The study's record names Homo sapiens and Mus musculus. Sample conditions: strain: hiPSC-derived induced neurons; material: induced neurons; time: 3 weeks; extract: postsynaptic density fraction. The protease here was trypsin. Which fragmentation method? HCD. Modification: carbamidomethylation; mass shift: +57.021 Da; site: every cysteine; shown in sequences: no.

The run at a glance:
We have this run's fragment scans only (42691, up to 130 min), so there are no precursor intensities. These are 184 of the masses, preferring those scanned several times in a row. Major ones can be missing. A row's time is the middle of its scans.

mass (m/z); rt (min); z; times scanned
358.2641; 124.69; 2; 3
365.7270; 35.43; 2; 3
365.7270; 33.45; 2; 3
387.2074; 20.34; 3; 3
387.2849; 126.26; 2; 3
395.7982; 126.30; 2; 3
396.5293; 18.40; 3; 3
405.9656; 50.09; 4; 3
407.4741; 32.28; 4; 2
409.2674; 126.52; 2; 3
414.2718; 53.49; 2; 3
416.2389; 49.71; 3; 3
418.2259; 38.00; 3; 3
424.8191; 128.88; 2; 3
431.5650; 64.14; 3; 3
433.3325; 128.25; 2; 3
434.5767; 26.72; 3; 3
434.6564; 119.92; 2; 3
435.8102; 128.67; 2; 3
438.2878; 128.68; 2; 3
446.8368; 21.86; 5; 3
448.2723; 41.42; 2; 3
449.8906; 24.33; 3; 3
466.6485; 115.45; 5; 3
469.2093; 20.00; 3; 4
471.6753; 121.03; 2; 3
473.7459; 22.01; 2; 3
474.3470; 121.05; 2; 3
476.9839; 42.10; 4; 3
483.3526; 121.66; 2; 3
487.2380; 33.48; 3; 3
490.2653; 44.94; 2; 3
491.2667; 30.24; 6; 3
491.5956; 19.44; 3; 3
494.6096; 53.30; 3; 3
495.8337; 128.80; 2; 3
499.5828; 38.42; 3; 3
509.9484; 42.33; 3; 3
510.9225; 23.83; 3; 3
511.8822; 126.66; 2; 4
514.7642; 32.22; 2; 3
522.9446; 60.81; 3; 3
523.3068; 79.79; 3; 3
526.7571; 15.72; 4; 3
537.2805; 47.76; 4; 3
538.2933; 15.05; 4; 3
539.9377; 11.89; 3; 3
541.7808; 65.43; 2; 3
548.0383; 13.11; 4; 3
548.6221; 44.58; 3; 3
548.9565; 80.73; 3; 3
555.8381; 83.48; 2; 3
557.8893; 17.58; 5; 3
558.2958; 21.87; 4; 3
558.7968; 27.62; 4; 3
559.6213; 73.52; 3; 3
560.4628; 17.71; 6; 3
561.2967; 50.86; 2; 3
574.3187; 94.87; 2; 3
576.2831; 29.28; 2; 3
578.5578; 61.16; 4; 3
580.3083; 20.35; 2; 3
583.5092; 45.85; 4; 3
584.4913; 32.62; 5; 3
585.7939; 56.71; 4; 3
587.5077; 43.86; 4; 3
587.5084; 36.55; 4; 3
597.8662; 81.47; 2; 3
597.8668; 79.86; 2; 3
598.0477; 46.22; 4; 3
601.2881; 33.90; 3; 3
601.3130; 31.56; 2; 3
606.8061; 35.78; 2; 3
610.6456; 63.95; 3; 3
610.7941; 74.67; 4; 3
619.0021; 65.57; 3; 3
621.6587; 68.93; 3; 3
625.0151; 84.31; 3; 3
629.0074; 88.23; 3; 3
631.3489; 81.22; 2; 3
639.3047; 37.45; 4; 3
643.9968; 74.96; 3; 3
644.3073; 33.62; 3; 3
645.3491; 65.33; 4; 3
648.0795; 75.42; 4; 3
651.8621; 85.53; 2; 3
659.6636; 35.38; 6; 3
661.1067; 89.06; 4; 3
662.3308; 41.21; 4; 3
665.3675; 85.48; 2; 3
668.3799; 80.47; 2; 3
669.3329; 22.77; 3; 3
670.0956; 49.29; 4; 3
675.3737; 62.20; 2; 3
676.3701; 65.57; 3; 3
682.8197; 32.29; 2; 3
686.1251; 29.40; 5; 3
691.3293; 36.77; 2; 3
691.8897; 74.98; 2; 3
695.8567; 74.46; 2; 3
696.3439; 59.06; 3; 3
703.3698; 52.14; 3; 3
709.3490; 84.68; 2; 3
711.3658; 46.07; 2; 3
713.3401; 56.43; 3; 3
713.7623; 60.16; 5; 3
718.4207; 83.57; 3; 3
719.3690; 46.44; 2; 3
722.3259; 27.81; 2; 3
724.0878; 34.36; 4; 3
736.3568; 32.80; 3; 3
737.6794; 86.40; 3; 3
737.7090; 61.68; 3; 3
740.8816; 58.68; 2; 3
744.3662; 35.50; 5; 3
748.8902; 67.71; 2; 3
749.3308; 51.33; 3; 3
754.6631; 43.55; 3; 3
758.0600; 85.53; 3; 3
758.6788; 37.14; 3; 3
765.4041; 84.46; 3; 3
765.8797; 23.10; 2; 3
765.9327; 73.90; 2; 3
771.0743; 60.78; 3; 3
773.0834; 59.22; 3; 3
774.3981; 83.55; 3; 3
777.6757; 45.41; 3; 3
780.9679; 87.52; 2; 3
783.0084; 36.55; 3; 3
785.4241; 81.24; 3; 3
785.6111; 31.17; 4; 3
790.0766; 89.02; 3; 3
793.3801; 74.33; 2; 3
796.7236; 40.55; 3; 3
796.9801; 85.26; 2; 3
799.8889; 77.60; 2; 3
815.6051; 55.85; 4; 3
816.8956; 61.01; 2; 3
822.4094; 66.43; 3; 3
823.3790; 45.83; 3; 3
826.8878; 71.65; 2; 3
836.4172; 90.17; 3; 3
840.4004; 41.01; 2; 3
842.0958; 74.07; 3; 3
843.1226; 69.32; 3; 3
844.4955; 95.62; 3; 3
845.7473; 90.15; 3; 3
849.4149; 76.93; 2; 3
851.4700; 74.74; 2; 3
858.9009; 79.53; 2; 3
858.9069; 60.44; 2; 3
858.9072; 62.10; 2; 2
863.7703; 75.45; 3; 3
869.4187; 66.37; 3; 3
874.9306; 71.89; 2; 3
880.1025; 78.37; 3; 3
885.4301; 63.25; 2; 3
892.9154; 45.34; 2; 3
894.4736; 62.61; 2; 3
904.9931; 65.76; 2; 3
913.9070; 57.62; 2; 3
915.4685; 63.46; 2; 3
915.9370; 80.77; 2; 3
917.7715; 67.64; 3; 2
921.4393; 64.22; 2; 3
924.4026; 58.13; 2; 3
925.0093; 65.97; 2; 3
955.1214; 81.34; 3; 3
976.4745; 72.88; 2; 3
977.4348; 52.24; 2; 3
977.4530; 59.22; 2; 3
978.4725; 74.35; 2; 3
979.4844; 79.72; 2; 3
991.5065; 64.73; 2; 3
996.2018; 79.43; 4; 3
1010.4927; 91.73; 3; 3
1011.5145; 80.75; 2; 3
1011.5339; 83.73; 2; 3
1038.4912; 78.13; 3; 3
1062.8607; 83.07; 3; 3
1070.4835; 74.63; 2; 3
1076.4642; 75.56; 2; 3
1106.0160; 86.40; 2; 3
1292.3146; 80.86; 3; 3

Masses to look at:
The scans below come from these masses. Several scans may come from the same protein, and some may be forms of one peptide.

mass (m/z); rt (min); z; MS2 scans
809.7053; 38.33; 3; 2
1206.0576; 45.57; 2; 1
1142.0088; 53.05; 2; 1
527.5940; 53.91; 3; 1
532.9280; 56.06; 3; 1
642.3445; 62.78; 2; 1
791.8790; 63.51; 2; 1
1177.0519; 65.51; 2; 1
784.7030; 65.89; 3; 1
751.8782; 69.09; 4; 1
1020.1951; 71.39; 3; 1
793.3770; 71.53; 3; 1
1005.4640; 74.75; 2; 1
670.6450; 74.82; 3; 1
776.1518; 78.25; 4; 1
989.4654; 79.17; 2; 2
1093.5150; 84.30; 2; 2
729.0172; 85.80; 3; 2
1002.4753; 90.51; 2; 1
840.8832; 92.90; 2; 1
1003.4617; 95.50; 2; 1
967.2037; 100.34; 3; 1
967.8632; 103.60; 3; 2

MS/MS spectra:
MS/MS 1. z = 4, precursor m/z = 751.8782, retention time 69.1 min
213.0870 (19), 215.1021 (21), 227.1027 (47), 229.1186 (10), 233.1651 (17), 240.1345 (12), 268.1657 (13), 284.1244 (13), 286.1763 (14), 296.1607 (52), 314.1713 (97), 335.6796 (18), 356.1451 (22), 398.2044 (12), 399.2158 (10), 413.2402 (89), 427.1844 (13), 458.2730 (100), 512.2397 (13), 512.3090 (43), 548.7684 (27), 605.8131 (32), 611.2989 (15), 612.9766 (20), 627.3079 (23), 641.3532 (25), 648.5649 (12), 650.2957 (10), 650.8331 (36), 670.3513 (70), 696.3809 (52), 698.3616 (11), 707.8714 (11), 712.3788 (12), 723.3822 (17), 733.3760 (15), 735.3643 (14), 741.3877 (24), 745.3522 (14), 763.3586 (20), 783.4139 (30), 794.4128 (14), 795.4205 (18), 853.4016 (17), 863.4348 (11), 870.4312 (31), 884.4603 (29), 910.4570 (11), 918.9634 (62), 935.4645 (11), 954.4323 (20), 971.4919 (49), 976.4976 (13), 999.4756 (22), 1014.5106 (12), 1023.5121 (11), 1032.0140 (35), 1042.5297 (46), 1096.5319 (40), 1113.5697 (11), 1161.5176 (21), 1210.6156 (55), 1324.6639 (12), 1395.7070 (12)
Hits:
1. (+42.01)-ATVVVEATEPEPSGSIANPAASTSPSLSHR (0.99)
From: Microtubule-associated protein 1B (MAP1B, P46821)
Fragment annotation:
mz,ion
215.1021,b2
227.1027,int. EP
229.1186,int. VE
240.1345,int. PAA
286.1763,a3
296.1607,b3-H2O
314.1713,b3
356.1451,int. EPE
399.2158,y3
413.2402,b4
512.3090,b5
548.7684,y11-NH3++
605.8131,y12++
612.9766,y19+++
641.3532,b6
696.3809,y6
698.3616,y14++
712.3788,b7
783.4139,y7
795.4205,b8-H2O
870.4312,y18++
884.4603,y8
910.4570,y19-NH3++
918.9634,y19++
971.4919,y9
1023.5121,y21-NH3++
1032.0140,y21++
1042.5297,y10
1096.5319,y22++
1113.5697,y11
1210.6156,y12
1324.6639,y13
1395.7070,y14

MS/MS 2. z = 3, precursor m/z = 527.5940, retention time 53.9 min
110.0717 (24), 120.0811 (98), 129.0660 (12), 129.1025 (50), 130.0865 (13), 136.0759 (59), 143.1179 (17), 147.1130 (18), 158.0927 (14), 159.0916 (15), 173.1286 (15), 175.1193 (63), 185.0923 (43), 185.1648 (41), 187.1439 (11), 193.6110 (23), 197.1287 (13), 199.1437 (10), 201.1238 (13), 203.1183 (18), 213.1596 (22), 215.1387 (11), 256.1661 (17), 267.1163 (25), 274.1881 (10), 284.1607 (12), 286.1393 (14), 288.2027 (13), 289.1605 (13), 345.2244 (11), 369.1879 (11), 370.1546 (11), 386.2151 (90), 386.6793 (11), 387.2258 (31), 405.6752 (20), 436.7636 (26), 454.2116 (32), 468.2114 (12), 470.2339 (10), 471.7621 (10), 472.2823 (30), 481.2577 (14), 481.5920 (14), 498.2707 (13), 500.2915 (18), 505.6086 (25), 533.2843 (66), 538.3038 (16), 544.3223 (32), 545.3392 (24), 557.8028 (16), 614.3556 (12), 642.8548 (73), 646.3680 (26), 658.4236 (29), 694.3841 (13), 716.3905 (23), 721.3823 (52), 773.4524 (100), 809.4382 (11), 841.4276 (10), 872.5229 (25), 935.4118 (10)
Hits:
1. (+26.02)-LSKPCCYIFPGGR (0.75)
From: Microtubule-associated protein 1B (MAP1B, P46821) (or a close relative), if the peptide is right
Fragment annotation:
mz,ion
120.0811,immonium F
136.0759,immonium Y
158.0927,y1-NH3
175.1193,y1
193.6110,y4++
199.1437,a2
289.1605,y3
369.1879,y4-NH3
386.2151,y4
386.6793,b6++
468.2114,b7++
533.2843,y5
646.3680,y6
809.4382,y7
935.4118,b7

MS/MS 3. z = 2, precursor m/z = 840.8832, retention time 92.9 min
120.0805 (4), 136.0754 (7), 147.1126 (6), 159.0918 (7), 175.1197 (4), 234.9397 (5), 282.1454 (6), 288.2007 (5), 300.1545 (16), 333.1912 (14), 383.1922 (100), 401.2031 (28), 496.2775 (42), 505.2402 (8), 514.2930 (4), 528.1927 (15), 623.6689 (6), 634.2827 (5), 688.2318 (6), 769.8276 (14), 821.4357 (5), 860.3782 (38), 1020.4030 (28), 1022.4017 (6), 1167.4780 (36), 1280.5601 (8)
Hits:
1. (+27.99)-ASLTLFCPEEGDWK (0.85)
From: Microtubule-associated protein 1B (MAP1B, P46821)
Fragment annotation:
mz,ion
120.0805,immonium F
147.1126,y1
159.0918,immonium W
282.1454,b3-H2O
300.1545,b3
333.1912,y2
383.1922,b4-H2O
401.2031,b4
496.2775,b5-H2O
505.2402,y4
528.1927,int. PEEGD
634.2827,y5
860.3782,y7
1020.4030,y8
1167.4780,y9
1280.5601,y10

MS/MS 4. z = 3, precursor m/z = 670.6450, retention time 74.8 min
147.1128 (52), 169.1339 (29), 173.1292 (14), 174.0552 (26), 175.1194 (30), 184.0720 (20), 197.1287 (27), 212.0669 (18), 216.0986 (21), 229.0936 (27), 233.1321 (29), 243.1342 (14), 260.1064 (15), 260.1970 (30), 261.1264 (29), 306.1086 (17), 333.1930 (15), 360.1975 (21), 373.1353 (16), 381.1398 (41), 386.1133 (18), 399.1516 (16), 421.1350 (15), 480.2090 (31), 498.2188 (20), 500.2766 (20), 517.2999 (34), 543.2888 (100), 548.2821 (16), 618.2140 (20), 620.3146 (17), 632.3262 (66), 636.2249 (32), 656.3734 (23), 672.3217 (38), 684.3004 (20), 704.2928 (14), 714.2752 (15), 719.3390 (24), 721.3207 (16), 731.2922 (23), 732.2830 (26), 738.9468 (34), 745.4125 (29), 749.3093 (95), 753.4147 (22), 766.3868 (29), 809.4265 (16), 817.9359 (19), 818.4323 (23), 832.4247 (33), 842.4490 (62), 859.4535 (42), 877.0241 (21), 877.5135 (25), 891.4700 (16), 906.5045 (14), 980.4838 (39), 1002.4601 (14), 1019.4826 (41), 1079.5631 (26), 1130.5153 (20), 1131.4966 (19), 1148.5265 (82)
Hits:
1. SW(+31.99)DTNLIECNLDQELK (0.90)
From: Microtubule-associated protein 1B (MAP1B, P46821)
Fragment annotation:
mz,ion
147.1128,y1
260.1970,y2
306.1086,b2
373.1353,int. DQE
421.1350,b3
500.2766,y4-NH3
517.2999,y4
618.2140,b5-H2O
632.3262,y5
636.2249,b5
721.3207,a6
732.2830,b6-NH3
745.4125,y6
749.3093,b6
859.4535,y7
1002.4601,y8-NH3
1019.4826,y8
1130.5153,y9-H2O
1131.4966,y9-NH3
1148.5265,y9

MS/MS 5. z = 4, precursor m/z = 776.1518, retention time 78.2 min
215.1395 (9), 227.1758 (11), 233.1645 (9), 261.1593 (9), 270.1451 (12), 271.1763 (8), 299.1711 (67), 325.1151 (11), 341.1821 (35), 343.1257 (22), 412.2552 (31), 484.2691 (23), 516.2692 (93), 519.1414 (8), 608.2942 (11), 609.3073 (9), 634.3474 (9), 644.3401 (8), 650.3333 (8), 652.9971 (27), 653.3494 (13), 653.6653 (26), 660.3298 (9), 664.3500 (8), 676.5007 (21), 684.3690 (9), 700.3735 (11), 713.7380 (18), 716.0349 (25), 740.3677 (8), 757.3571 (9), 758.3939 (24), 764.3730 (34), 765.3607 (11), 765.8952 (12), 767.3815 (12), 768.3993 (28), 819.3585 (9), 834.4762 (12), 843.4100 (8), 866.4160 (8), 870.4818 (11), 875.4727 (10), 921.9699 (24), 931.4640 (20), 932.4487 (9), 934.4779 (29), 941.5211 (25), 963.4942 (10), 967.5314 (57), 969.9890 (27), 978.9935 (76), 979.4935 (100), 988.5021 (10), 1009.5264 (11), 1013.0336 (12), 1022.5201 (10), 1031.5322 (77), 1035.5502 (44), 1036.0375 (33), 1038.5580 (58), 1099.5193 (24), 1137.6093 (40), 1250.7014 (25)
Hits:
1. (+43.01)-HLDRVDSILLTHIGDDNLPGINSM(+15.99)LQR (0.30)
From: Microtubule-associated protein 1B (MAP1B, P46821), if the peptide is right
Fragment annotation:
mz,ion
484.2691,y9-CH4SO++
516.2692,y9++
650.3333,y5
664.3500,b5
700.3735,y6-CH4SO
764.3730,y6
866.4160,b7
870.4818,y8-CH4SO
934.4779,y8
967.5314,y9-CH4SO
979.4935,b8
1031.5322,y9
1036.0375,b18++

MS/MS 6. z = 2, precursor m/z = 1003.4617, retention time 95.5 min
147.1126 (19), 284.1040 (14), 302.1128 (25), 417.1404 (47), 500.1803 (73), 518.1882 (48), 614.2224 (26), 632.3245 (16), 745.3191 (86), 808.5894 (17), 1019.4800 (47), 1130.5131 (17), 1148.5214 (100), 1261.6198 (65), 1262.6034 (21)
Against scan 4, this peptide measures about 4.00 Da lighter. The peaks in common include scan 4's y1, y5, y8 and y9. Moved by the same mass: scan 4's b2 to 302.1128, b3 to 417.1404, b6 to 745.3191.
Hits:
1. (+27.99)-SWDTNLIECNLDQELK (0.90)
From: Microtubule-associated protein 1B (MAP1B, P46821)
Fragment annotation:
mz,ion
147.1126,y1
284.1040,b2-H2O
302.1128,b2
417.1404,b3
500.1803,b4-H2O
518.1882,b4
614.2224,b5-H2O
632.3245,y5
745.3191,b6
1019.4800,y8
1130.5131,y9-H2O
1148.5214,y9
1261.6198,y10

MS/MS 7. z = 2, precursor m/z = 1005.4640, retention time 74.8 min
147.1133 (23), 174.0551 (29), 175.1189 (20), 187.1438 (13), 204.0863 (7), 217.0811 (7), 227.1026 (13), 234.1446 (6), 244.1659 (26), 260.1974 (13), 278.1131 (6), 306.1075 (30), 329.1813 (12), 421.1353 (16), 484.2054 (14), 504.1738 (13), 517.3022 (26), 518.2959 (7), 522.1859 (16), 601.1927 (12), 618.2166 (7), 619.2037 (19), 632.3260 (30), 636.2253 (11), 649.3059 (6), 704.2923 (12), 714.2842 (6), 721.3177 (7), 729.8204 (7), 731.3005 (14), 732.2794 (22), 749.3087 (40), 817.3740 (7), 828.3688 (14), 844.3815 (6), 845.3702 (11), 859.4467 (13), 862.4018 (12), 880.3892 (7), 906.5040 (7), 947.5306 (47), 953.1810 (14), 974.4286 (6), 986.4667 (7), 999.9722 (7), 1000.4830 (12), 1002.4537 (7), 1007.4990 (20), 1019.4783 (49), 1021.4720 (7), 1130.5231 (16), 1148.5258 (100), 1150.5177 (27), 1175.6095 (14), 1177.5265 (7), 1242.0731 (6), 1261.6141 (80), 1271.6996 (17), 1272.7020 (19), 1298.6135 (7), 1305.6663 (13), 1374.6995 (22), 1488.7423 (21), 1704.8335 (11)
The same neutral mass as scan 4, at another charge and at about the same time. The peaks in common include that scan's b6, y1, y2, y4, y5, y7, y8 and y9.
Hits:
1. SW(+31.99)DTNLIECNLDQELK (0.90)
From: Microtubule-associated protein 1B (MAP1B, P46821)
Fragment annotation:
mz,ion
147.1133,y1
217.0811,int. DT
260.1974,y2
278.1131,a2
306.1075,b2
329.1813,int. TNL
421.1353,b3
504.1738,b4-H2O
517.3022,y4
522.1859,b4
618.2166,b5-H2O
619.2037,b5-NH3
632.3260,y5
636.2253,b5
721.3177,a6
731.3005,b6-H2O
732.2794,b6-NH3
749.3087,b6
844.3815,b7-H2O
845.3702,b7-NH3
859.4467,y7
862.4018,b7
974.4286,b8-NH3
1002.4537,y8-NH3
1019.4783,y8
1130.5231,y9-H2O
1148.5258,y9
1261.6141,y10
1374.6995,y11
1488.7423,y12
1704.8335,y14

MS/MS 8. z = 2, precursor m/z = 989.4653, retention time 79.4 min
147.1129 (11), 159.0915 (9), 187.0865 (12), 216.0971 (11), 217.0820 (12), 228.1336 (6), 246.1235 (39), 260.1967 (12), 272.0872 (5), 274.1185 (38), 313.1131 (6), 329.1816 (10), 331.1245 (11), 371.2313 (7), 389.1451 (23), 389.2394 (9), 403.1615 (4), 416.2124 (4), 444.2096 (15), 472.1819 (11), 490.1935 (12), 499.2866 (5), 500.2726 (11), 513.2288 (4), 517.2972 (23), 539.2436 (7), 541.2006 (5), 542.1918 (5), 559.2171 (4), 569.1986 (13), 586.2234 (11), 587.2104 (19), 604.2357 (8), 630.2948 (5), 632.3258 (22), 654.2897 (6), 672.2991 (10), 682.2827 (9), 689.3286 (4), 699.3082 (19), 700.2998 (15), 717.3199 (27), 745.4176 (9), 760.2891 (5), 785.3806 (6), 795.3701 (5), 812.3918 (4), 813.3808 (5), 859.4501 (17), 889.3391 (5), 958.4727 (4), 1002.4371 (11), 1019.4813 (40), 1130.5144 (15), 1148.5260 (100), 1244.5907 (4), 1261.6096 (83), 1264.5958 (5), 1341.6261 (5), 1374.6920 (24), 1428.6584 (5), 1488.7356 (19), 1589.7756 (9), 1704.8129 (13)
Compared with scan 6, the neutral mass is about 27.99 Da lighter. Shared peaks include scan 6's y1, y5, y8, y9 and y10. Shifted by that mass: that scan's b2 to 274.1185, b3 to 389.1451, b4 to 490.1935, b6 to 717.3199.
Hits:
1. SWDTNLIECNLDQELK (0.99)
From: Microtubule-associated protein 1B (MAP1B, P46821)
Fragment annotation:
mz,ion
147.1129,y1
159.0915,immonium W
216.0971,int. TN
217.0820,int. DT
228.1336,int. NL
246.1235,a2
260.1967,y2
274.1185,b2
313.1131,int. DTN-H2O
329.1816,int. TNL
331.1245,int. DTN
371.2313,y3-H2O
389.1451,b3
389.2394,y3
403.1615,int. WDT
444.2096,int. DTNL
472.1819,b4-H2O
490.1935,b4
499.2866,y4-H2O
500.2726,y4-NH3
517.2972,y4
586.2234,b5-H2O
587.2104,b5-NH3
604.2357,b5
632.3258,y5
689.3286,a6
699.3082,b6-H2O
700.2998,b6-NH3
717.3199,b6
812.3918,b7-H2O
813.3808,b7-NH3
859.4501,y7
1019.4813,y8
1130.5144,y9-H2O
1148.5260,y9
1244.5907,y10-NH3
1261.6096,y10
1374.6920,y11
1488.7356,y12
1589.7756,y13
1704.8129,y14

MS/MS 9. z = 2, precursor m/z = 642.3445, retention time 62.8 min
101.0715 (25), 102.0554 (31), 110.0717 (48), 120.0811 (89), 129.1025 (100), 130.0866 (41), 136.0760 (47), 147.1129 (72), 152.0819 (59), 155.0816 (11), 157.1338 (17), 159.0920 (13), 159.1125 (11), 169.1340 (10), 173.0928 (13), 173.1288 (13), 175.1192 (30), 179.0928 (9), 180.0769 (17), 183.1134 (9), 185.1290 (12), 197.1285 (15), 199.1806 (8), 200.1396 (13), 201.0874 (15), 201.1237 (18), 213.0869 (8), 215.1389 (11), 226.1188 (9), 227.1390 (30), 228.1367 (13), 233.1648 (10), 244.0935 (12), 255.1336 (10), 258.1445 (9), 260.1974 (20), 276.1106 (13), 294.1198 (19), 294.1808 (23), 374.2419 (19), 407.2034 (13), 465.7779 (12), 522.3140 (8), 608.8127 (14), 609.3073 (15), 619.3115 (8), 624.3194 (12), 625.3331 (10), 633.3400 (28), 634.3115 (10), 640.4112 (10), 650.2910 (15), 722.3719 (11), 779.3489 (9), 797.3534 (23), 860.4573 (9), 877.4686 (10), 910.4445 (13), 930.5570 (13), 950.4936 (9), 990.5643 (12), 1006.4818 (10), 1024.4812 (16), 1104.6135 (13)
Hits:
1. (+42.01)-HNLQDFINIK (0.90)
From: Microtubule-associated protein 1B (MAP1B, P46821)
Fragment annotation:
mz,ion
101.0715,immonium Q
110.0717,immonium H
120.0811,immonium F
129.1025,y1-H2O
130.0866,y1-NH3
147.1129,y1
152.0819,a1
180.0769,b1
200.1396,int. NL-CO
228.1367,int. NL
244.0935,int. QD
260.1974,y2
276.1106,b2-H2O
294.1198,b2
374.2419,y3
407.2034,b3
633.3400,precursor-H2O++
650.2910,b5
779.3489,b6-H2O
797.3534,b6
860.4573,y7-NH3
877.4686,y7
910.4445,b7
990.5643,y8
1006.4818,b8-H2O
1024.4812,b8
1104.6135,y9

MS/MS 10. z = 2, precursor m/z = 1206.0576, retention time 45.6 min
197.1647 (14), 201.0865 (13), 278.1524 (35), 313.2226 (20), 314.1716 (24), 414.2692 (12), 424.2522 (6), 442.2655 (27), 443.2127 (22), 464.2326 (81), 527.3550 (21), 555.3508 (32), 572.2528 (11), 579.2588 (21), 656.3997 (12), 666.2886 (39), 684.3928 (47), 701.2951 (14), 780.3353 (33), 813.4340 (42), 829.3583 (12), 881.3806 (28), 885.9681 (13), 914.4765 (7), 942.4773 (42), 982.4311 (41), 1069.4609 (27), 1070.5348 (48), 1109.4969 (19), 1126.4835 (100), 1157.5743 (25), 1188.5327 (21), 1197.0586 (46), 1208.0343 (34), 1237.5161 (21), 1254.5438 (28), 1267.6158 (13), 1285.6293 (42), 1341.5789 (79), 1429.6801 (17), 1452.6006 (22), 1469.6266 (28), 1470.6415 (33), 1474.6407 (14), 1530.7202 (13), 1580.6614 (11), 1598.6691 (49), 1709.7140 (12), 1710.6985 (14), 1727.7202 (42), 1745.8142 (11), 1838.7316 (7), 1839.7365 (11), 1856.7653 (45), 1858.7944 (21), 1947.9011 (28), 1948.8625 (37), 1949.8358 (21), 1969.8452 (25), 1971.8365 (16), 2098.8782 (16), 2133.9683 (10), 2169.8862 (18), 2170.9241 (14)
Hits:
1. KIAELEEEQSQGSTTNSDWMK (0.99)
From: Microtubule-associated protein 1B (MAP1B, P46821)
Fragment annotation:
mz,ion
201.0865,int. AE
278.1524,y2
313.2226,b3
314.1716,int. IAE
414.2692,a4
424.2522,b4-H2O
442.2655,b4
443.2127,int. AELE
464.2326,y3
527.3550,a5
555.3508,b5
579.2588,y4
656.3997,a6
666.2886,y5
684.3928,b6
780.3353,y6
813.4340,b7
881.3806,y7
914.4765,a8
942.4773,b8
982.4311,y8
1069.4609,y9
1070.5348,b9
1126.4835,y10
1157.5743,b10
1197.0586,precursor-H2O++
1237.5161,y11-NH3
1254.5438,y11
1267.6158,b11-H2O
1285.6293,b11
1341.5789,y12
1429.6801,b13
1452.6006,y13-NH3
1469.6266,y13
1470.6415,y13 M+1
1530.7202,b14
1580.6614,y14-H2O
1598.6691,y14
1709.7140,y15-H2O
1710.6985,y15-NH3
1727.7202,y15
1745.8142,b16
1838.7316,y16-H2O
1839.7365,y16-NH3
1856.7653,y16
1969.8452,y17
2098.8782,y18
2133.9683,b19

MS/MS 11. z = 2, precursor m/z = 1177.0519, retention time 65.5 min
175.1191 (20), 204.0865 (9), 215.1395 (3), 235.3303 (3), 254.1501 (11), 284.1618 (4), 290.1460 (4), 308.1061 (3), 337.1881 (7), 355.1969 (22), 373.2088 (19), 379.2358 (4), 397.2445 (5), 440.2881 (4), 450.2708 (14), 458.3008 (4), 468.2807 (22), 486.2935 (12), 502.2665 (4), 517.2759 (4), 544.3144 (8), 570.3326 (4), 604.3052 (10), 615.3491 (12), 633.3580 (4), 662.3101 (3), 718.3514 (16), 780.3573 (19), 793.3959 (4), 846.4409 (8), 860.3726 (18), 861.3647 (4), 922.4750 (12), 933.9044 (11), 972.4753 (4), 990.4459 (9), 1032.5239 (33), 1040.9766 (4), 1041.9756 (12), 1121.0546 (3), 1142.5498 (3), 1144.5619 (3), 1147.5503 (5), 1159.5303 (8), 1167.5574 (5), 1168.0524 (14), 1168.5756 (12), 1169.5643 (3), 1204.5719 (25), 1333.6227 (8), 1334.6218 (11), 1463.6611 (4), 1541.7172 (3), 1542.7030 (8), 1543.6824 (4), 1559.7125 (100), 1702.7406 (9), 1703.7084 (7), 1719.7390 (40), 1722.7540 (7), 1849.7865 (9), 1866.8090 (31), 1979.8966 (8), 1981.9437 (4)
Hits:
1. ASLTLFCPEEGDWKNSNLDR with an M+1 precursor (0.99)
From: Microtubule-associated protein 1B (MAP1B, P46821)
Fragment annotation:
mz,ion
175.1191,y1
215.1395,int. LT
254.1501,b3-H2O
290.1460,y2
308.1061,int. FC
355.1969,b4-H2O
373.2088,b4
458.3008,a5
468.2807,b5-H2O
486.2935,b5
517.2759,y4
604.3052,y5
615.3491,b6-H2O
633.3580,b6
718.3514,y6
780.3573,y13++
793.3959,b7
846.4409,y7
860.3726,y14++
933.9044,y15++
990.4459,y16++
1032.5239,y8
1040.9766,y17++
1147.5503,y9
1167.5574,precursor-H2O++
1168.0524,precursor-H2O++ M+1
1204.5719,y10
1333.6227,y11
1334.6218,y11 M+1
1559.7125,y13
1719.7390,y14
1849.7865,y15-NH3
1866.8090,y15
1979.8966,y16

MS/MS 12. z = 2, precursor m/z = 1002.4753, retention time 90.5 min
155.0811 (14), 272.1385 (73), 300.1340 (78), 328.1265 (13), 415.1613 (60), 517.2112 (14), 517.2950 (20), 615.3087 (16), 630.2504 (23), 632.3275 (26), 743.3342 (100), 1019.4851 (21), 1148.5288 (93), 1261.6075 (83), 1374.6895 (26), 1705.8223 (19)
Compared with scan 8, this peptide measures about 26.02 Da heavier. The peaks in common include scan 8's y4, y5, y8, y9, y10 and y11. Moved by the same mass: scan 8's b2 to 300.1340, b3 to 415.1613, b5 to 630.2504, b6 to 743.3342.
Hits:
1. (+26.02)-SWDTNLIECNLDQELK (0.85)
From: Microtubule-associated protein 1B (MAP1B, P46821)
Fragment annotation:
mz,ion
272.1385,a2
300.1340,b2
415.1613,b3
517.2950,y4
630.2504,b5
632.3275,y5
743.3342,b6
1019.4851,y8
1148.5288,y9
1261.6075,y10
1374.6895,y11

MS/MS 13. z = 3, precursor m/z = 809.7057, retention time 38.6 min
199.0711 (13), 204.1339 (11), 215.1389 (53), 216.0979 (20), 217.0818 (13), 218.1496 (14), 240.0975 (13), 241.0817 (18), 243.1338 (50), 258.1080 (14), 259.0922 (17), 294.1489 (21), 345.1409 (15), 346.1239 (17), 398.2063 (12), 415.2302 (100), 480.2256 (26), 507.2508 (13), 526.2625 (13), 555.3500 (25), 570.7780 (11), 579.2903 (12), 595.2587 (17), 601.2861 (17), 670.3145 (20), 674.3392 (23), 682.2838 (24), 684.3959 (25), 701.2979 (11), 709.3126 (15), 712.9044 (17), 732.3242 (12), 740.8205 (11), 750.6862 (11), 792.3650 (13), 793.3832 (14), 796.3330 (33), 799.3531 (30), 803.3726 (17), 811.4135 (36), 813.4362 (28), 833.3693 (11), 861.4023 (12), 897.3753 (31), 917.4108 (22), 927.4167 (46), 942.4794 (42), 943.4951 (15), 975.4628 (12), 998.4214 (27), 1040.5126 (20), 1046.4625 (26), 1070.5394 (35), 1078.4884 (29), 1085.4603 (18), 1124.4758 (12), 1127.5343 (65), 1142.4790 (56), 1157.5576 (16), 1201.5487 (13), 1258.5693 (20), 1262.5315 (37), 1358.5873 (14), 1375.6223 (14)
Relative to scan 10, this peptide measures about 15.99 Da heavier. The peaks in common include scan 10's b5, b6, b7, b8, b9 and b10. Shifted by that mass: scan 10's y2 to 294.1489, y3 to 480.2256, y4 to 595.2587, y5 to 682.2838, y6 to 796.3330.
Hits:
1. KIAELEEEQSQGSTTNSDWM(+15.99)K (0.99)
From: Microtubule-associated protein 1B (MAP1B, P46821)
Fragment annotation:
mz,ion
294.1489,y2
345.1409,int. EQS
480.2256,y3
555.3500,b5
570.7780,b10-NH3++
579.2903,b10++
595.2587,y4
682.2838,y5
684.3959,b6
796.3330,y6
813.4362,b7
897.3753,y7
942.4794,b8
998.4214,y8
1070.5394,b9
1078.4884,y10-CH4SO
1085.4603,y9
1124.4758,y10-H2O
1142.4790,y10
1157.5576,b10

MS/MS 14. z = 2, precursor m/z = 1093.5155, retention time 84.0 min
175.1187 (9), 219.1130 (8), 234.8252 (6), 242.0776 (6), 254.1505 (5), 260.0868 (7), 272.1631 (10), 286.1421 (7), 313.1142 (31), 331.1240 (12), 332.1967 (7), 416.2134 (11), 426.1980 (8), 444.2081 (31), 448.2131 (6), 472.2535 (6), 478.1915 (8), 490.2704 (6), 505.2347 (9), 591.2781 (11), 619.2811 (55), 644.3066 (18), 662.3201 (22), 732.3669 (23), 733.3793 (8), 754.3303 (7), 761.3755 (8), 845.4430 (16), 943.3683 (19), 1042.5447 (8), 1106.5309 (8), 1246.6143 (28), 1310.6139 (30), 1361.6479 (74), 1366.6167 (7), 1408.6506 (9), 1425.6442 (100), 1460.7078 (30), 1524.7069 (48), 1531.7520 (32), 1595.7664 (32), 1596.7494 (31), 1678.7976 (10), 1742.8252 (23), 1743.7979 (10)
Hits:
1. GDSALFAVN(+0.98)GFNM(+15.99)LINGGSER (0.99)
From: Microtubule-associated protein 1B (MAP1B, P46821)
Fragment annotation:
mz,ion
175.1187,y1
219.1130,int. FA
242.0776,b3-H2O
260.0868,b3
313.1142,b4-H2O
331.1240,b4
332.1967,int. ALF
416.2134,a5
426.1980,b5-H2O
444.2081,b5
448.2131,y4
505.2347,y5
591.2781,b6
619.2811,y6
644.3066,b7-H2O
662.3201,b7
732.3669,y7
761.3755,b8
845.4430,y8
1106.5309,y10
1246.6143,y12-CH4SO
1310.6139,y12
1361.6479,y13-CH4SO
1425.6442,y13
1460.7078,y14-CH4SO
1524.7069,y14
1531.7520,y15-CH4SO
1595.7664,y15
1742.8252,y16

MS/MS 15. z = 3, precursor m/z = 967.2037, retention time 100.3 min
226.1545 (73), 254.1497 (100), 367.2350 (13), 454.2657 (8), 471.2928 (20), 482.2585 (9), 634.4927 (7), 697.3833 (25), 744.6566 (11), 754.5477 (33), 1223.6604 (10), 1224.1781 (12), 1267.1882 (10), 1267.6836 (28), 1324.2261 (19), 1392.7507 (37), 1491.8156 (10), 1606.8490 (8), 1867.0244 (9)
Hits:
1. (+26.02)-NLISPDLGVVFLNVPENLKNPEPNIK (0.40)
From: Microtubule-associated protein 1B (MAP1B, P46821), if the peptide is right
Fragment annotation:
mz,ion
226.1545,a2
254.1497,b2
367.2350,b3
454.2657,b4
471.2928,y4
482.2585,int. PDLGV
697.3833,y6
1223.6604,y22++
1267.1882,y23++
1267.6836,y23++ M+1
1392.7507,y12
1491.8156,y13

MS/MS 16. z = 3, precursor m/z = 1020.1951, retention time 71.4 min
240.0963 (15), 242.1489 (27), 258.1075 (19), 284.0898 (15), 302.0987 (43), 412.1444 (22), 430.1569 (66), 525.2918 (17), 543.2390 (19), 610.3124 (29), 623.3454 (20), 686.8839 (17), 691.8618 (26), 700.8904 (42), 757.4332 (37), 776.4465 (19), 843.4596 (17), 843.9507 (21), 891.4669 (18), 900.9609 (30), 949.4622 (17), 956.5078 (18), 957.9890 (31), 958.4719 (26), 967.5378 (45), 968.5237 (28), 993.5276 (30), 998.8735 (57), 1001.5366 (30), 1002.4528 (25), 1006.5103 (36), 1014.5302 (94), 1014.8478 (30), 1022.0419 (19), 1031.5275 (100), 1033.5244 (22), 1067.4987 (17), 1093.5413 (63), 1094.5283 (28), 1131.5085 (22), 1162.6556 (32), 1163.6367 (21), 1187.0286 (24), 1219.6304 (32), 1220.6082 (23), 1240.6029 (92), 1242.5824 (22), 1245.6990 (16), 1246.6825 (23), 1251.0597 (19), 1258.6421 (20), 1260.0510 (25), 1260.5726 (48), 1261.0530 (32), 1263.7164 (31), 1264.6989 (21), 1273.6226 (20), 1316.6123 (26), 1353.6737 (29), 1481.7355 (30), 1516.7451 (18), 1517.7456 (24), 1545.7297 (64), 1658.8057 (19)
Hits:
1. HLDRVDSILLTHIGDDNLPGINSM(+15.99)LQR (0.90)
From: Microtubule-associated protein 1B (MAP1B, P46821)
Fragment annotation:
mz,ion
525.2918,b9++
623.3454,b11-H2O++
700.8904,b12++
757.4332,b13++
843.4596,b15++
900.9609,b16++
949.4622,b17-NH3++
957.9890,b17++
967.5378,y9-CH4SO
1014.5302,b18++
1031.5275,y9
1162.6556,b10
1219.6304,y22++
1245.6990,b11-H2O
1246.6825,b11-NH3
1258.6421,y11
1263.7164,b11
1481.7355,y14-CH4SO
1545.7297,y14
1658.8057,y15
Probable co-eluting peptide: DGEQIEQEEDDEKYIFSDDSSQLTIK, charge 3, m/z 1021.13; its peaks: b3 302.0987, b4 430.1569, b5 543.2390, y9 1006.5103, y10 1093.5413, y11 1240.6029

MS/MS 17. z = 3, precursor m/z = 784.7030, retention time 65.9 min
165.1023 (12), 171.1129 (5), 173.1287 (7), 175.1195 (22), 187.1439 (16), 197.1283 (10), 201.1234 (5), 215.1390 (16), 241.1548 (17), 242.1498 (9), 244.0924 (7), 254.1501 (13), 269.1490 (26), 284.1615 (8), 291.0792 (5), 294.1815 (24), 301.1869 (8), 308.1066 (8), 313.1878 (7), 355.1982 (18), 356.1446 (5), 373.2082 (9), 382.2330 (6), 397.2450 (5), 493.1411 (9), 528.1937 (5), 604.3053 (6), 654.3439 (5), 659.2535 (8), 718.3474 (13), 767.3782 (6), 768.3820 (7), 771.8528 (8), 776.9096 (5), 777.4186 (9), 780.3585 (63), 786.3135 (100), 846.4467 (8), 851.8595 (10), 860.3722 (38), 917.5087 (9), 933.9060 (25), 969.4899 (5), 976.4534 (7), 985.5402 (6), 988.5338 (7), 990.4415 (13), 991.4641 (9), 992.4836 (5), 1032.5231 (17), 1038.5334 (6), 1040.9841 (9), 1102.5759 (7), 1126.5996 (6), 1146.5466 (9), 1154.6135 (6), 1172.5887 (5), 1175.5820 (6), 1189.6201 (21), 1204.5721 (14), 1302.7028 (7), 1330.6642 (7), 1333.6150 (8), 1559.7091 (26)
Hits:
1. ASLTLFCPEEGDWKNSNLDR (0.99)
From: Microtubule-associated protein 1B (MAP1B, P46821)
Fragment annotation:
mz,ion
175.1195,y1
254.1501,b3-H2O
355.1982,b4-H2O
356.1446,int. PEE
373.2082,b4
528.1937,int. PEEGD
604.3053,y5
718.3474,y6
771.8528,y13-NH3++
780.3585,y13++
846.4467,y7
851.8595,y14-NH3++
860.3722,y14++
933.9060,y15++
990.4415,y16++
1032.5231,y8
1204.5721,y10
1333.6150,y11
1559.7091,y13

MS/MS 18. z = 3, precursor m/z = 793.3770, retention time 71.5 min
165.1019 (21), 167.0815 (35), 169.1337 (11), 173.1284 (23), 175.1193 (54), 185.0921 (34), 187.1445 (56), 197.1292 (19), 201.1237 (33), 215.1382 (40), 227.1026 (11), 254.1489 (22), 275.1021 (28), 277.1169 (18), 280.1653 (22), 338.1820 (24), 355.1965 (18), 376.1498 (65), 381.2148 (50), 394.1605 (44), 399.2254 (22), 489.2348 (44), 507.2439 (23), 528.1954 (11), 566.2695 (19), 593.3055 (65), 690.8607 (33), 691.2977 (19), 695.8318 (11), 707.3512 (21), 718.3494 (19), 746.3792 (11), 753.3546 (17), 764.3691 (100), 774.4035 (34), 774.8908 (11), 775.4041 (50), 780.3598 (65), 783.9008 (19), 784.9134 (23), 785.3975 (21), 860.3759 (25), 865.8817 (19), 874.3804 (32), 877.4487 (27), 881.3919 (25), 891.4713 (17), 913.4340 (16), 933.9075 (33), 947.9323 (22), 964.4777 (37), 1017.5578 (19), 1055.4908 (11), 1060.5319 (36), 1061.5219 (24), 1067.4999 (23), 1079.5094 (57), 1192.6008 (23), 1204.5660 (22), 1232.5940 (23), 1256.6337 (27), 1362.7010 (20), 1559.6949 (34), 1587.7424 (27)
Hits:
1. (+26.02)-ASLTLFCPEEGDWKNSNLDR (0.35)
From: Microtubule-associated protein 1B (MAP1B, P46821), if the peptide is right
Fragment annotation:
mz,ion
167.0815,b2-H2O
175.1193,y1
185.0921,b2
280.1653,b3-H2O
381.2148,b4-H2O
399.2254,b4
528.1954,int. PEEGD
718.3494,y6
780.3598,y13++
860.3759,y14++
933.9075,y15++
1204.5660,y10
1559.6949,y13

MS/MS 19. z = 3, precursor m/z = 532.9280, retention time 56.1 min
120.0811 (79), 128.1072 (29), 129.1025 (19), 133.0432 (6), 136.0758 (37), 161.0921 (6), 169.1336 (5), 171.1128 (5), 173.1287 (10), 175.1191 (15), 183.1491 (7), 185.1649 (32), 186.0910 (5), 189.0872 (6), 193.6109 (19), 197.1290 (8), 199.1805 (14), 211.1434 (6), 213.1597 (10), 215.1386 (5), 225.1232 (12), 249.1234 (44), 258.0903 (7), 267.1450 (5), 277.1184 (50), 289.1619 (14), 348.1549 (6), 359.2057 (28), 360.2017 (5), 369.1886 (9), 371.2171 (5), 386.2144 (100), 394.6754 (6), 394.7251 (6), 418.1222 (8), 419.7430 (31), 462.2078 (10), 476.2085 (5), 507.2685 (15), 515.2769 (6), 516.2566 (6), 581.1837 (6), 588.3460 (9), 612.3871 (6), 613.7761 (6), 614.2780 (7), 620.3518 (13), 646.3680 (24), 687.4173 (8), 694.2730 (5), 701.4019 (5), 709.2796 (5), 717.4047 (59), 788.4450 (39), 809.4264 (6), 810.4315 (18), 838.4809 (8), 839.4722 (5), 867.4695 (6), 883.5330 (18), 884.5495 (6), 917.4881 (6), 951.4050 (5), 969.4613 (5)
Hits:
1. (+42.01)-LSKPCCYIFPGGR (0.80)
From: Microtubule-associated protein 1B (MAP1B, P46821) (or a close relative), if the peptide is right
Fragment annotation:
mz,ion
120.0811,immonium F
128.1072,a1
133.0432,immonium C(cam)
136.0758,immonium Y
175.1191,y1
193.6109,y4++
215.1386,a2
225.1232,b2-H2O
267.1450,y5++
289.1619,y3
369.1886,y4-NH3
386.2144,y4
394.6754,b6++
418.1222,int. PCC
476.2085,b7++
516.2566,y5-NH3
581.1837,int. PCCY
613.7761,y10++
614.2780,y10++ M+1
646.3680,y6
694.2730,int. PCCYI
809.4264,y7
951.4050,b7
969.4613,y8

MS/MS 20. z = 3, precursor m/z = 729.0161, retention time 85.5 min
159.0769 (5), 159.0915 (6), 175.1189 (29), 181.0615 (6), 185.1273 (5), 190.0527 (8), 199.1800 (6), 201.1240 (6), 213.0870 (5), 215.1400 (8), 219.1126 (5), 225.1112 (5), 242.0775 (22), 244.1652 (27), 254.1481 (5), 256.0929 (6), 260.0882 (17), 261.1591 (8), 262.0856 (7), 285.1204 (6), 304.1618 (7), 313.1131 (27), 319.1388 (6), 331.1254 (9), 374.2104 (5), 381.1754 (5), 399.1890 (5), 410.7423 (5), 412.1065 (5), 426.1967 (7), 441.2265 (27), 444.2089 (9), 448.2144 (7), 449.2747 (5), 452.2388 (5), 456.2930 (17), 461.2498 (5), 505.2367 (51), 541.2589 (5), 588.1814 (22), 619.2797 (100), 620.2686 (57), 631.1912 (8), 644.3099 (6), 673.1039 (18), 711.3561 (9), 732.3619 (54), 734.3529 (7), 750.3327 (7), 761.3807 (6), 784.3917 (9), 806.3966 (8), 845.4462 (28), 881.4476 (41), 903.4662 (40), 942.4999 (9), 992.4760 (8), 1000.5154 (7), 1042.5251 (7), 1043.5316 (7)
Against scan 14, the neutral mass is about 0.99 Da lighter. Shared peaks include scan 14's b5, b8, y1, y4, y5, y6, y7 and y8.
Hits:
1. GDSALFAVNGFNM(+15.99)LINGGSER (0.99)
From: Microtubule-associated protein 1B (MAP1B, P46821)
Fragment annotation:
mz,ion
159.0769,int. SA
175.1189,y1
185.1273,int. AL
219.1126,int. FA
242.0775,b3-H2O
260.0882,b3
261.1591,int. LF
262.0856,int. NM(+15.99)
304.1618,y2
313.1131,b4-H2O
319.1388,int. NGF
331.1254,b4
374.2104,int. M(+15.99)LI
426.1967,b5-H2O
444.2089,b5
448.2144,y4
505.2367,y5
619.2797,y6
644.3099,b7-H2O
732.3619,y7
761.3807,b8
845.4462,y8
992.4760,y9
1042.5251,y10-CH4SO
1043.5316,y10-CH4SO M+1

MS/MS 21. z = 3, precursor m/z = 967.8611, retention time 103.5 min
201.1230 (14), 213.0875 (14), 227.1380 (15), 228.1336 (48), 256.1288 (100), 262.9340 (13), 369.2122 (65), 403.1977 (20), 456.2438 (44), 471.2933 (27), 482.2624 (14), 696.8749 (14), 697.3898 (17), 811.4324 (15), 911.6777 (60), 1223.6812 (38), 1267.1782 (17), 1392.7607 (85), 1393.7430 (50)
Hits:
1. (+27.99)-NLISPDLGVVFLNVPENLKNPEPNIK (0.40)
From: Microtubule-associated protein 1B (MAP1B, P46821), if the peptide is right
Fragment annotation:
mz,ion
201.1230,int. IS
213.0875,int. PD
228.1336,a2
256.1288,b2
369.2122,b3
456.2438,b4
471.2933,y4
482.2624,int. PDLGV
696.8749,y12++
697.3898,y6
811.4324,y7
1223.6812,y22++
1267.1782,y23++
1392.7607,y12
1393.7430,b13-NH3

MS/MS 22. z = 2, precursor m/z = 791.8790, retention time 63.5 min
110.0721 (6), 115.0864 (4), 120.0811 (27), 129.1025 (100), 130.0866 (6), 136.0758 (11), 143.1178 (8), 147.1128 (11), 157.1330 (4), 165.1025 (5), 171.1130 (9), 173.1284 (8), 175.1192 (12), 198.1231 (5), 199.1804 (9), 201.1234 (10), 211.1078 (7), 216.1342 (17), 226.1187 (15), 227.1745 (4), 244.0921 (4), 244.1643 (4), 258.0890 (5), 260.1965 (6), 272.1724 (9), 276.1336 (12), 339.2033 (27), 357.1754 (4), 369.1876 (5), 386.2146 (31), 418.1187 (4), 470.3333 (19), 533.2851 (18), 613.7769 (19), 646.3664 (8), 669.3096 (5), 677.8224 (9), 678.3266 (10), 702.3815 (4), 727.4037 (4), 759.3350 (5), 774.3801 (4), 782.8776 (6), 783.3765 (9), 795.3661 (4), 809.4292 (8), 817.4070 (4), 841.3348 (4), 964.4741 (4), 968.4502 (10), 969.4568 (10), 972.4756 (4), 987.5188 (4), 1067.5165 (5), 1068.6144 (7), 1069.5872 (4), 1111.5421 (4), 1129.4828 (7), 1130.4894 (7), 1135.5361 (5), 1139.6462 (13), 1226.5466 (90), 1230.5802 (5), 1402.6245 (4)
Hits:
1. (+27.99)-LSKPCCYIFPGGR (0.75)
2. LS(+27.99)KPCCYIFPGGR (0.10)
The fragments leave the site open.
From: Microtubule-associated protein 1B (MAP1B, P46821) (or a close relative)
Fragment annotation (top candidate):
mz,ion
120.0811,immonium F
136.0758,immonium Y
175.1192,y1
198.1231,int. SK-H2O
201.1234,a2
211.1078,b2-H2O
216.1342,int. SK
258.0890,int. PC
339.2033,b3-H2O
369.1876,y4-NH3
386.2146,y4
418.1187,int. PCC
533.2851,y5
613.7769,y10++
646.3664,y6
669.3096,y11-NH3++
677.8224,y11++
678.3266,y11++ M+1
782.8776,precursor-H2O++
783.3765,precursor-NH3++
809.4292,y7
841.3348,int. PCCYIF
969.4568,y8
1129.4828,y9
1130.4894,y9 M+1
1226.5466,y10

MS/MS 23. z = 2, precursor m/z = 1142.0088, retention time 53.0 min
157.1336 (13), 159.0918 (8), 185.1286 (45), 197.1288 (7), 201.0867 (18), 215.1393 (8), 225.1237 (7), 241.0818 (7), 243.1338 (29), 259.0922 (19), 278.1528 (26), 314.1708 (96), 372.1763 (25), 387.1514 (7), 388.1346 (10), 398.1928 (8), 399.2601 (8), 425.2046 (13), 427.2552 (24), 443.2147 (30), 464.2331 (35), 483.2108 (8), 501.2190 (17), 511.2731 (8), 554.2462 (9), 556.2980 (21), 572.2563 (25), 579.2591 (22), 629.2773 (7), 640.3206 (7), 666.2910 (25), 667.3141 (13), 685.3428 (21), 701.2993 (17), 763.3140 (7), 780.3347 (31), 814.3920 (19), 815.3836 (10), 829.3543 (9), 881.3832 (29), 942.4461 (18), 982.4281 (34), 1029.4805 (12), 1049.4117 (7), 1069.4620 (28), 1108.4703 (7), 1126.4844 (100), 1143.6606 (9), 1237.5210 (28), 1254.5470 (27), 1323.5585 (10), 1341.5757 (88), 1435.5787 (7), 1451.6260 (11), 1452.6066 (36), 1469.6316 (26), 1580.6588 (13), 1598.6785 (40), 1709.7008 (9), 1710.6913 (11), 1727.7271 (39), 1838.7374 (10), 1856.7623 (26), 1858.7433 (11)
Against scan 10, the neutral mass is about 128.10 Da lighter. Recurring here: that scan's y9, y10, y11, y12, y13, y14, y15 and y16. Shifted by that mass: that scan's b3 to 185.1286 (b2 here), b4 to 314.1708 (b3 here), b5 to 427.2552 (b4 here), b6 to 556.2980 (b5 here), b7 to 685.3428 (b6 here).
Hits:
1. IAELEEEQSQGSTTNSDWMK (0.99)
From: Microtubule-associated protein 1B (MAP1B, P46821)
Fragment annotation:
mz,ion
157.1336,a2
159.0918,immonium W
185.1286,b2
201.0867,int. AE
215.1393,int. EL-CO
225.1237,int. EL-H2O
241.0818,int. EE-H2O
243.1338,int. EL
259.0922,int. EE
278.1528,y2
314.1708,b3
372.1763,int. ELE
387.1514,int. EEQ
388.1346,int. EEE
399.2601,a4
427.2552,b4
443.2147,int. AELE
464.2331,y3
501.2190,int. ELEE
556.2980,b5
579.2591,y4
666.2910,y5
685.3428,b6
763.3140,y6-NH3
780.3347,y6
814.3920,b7
881.3832,y7
942.4461,b8
982.4281,y8
1029.4805,b9
1069.4620,y9
1108.4703,y10-H2O
1126.4844,y10
1237.5210,y11-NH3
1254.5470,y11
1323.5585,y12-H2O
1341.5757,y12
1451.6260,y13-H2O
1452.6066,y13-NH3
1469.6316,y13
1580.6588,y14-H2O
1598.6785,y14
1709.7008,y15-H2O
1710.6913,y15-NH3
1727.7271,y15
1838.7374,y16-H2O
1856.7623,y16

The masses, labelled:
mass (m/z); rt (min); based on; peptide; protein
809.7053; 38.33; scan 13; KIAELEEEQSQGSTTNSDWM(+15.99)K; MAP1B
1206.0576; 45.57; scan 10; KIAELEEEQSQGSTTNSDWMK; MAP1B
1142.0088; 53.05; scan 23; IAELEEEQSQGSTTNSDWMK; MAP1B
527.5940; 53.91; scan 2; (+26.02)-LSKPCCYIFPGGR (uncertain); MAP1B (or a close relative), if the peptide is right
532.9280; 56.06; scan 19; (+42.01)-LSKPCCYIFPGGR (uncertain); MAP1B (or a close relative), if the peptide is right
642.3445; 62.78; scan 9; (+42.01)-HNLQDFINIK; MAP1B
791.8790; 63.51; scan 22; (+27.99)-LSKPCCYIFPGGR (site uncertain); MAP1B (or a close relative)
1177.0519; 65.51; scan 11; ASLTLFCPEEGDWKNSNLDR with an M+1 precursor; MAP1B
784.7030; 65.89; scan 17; ASLTLFCPEEGDWKNSNLDR; MAP1B
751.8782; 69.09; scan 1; (+42.01)-ATVVVEATEPEPSGSIANPAASTSPSLSHR; MAP1B
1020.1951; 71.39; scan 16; HLDRVDSILLTHIGDDNLPGINSM(+15.99)LQR; MAP1B
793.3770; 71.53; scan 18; (+26.02)-ASLTLFCPEEGDWKNSNLDR (only a guess); MAP1B, if the peptide is right
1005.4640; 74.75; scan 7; SW(+31.99)DTNLIECNLDQELK; MAP1B
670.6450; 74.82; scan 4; SW(+31.99)DTNLIECNLDQELK; MAP1B
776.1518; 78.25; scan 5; (+43.01)-HLDRVDSILLTHIGDDNLPGINSM(+15.99)LQR (only a guess); MAP1B, if the peptide is right
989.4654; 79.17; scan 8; SWDTNLIECNLDQELK; MAP1B
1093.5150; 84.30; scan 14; GDSALFAVN(+0.98)GFNM(+15.99)LINGGSER; MAP1B
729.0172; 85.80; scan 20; GDSALFAVNGFNM(+15.99)LINGGSER; MAP1B
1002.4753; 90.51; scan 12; (+26.02)-SWDTNLIECNLDQELK; MAP1B
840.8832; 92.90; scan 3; (+27.99)-ASLTLFCPEEGDWK; MAP1B
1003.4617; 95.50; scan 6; (+27.99)-SWDTNLIECNLDQELK; MAP1B
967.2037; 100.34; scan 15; (+26.02)-NLISPDLGVVFLNVPENLKNPEPNIK (only a guess); MAP1B, if the peptide is right
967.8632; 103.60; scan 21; (+27.99)-NLISPDLGVVFLNVPENLKNPEPNIK (only a guess); MAP1B, if the peptide is right

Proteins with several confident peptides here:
- Scans 1, 3, 4, 6, 7, 8, 9, 10, 11, 12, 13, 14, 16, 17, 20, 22 and 23: 10 peptides of Microtubule-associated protein 1B (MAP1B, P46821). These scans cover residues 2-31, 65-80, 184-213, 257-290 and 300-347 of its 2468 residues. 1 of the peptides could also come from a close relative. Scans 2, 5, 15, 18, 19 and 21 may belong here too.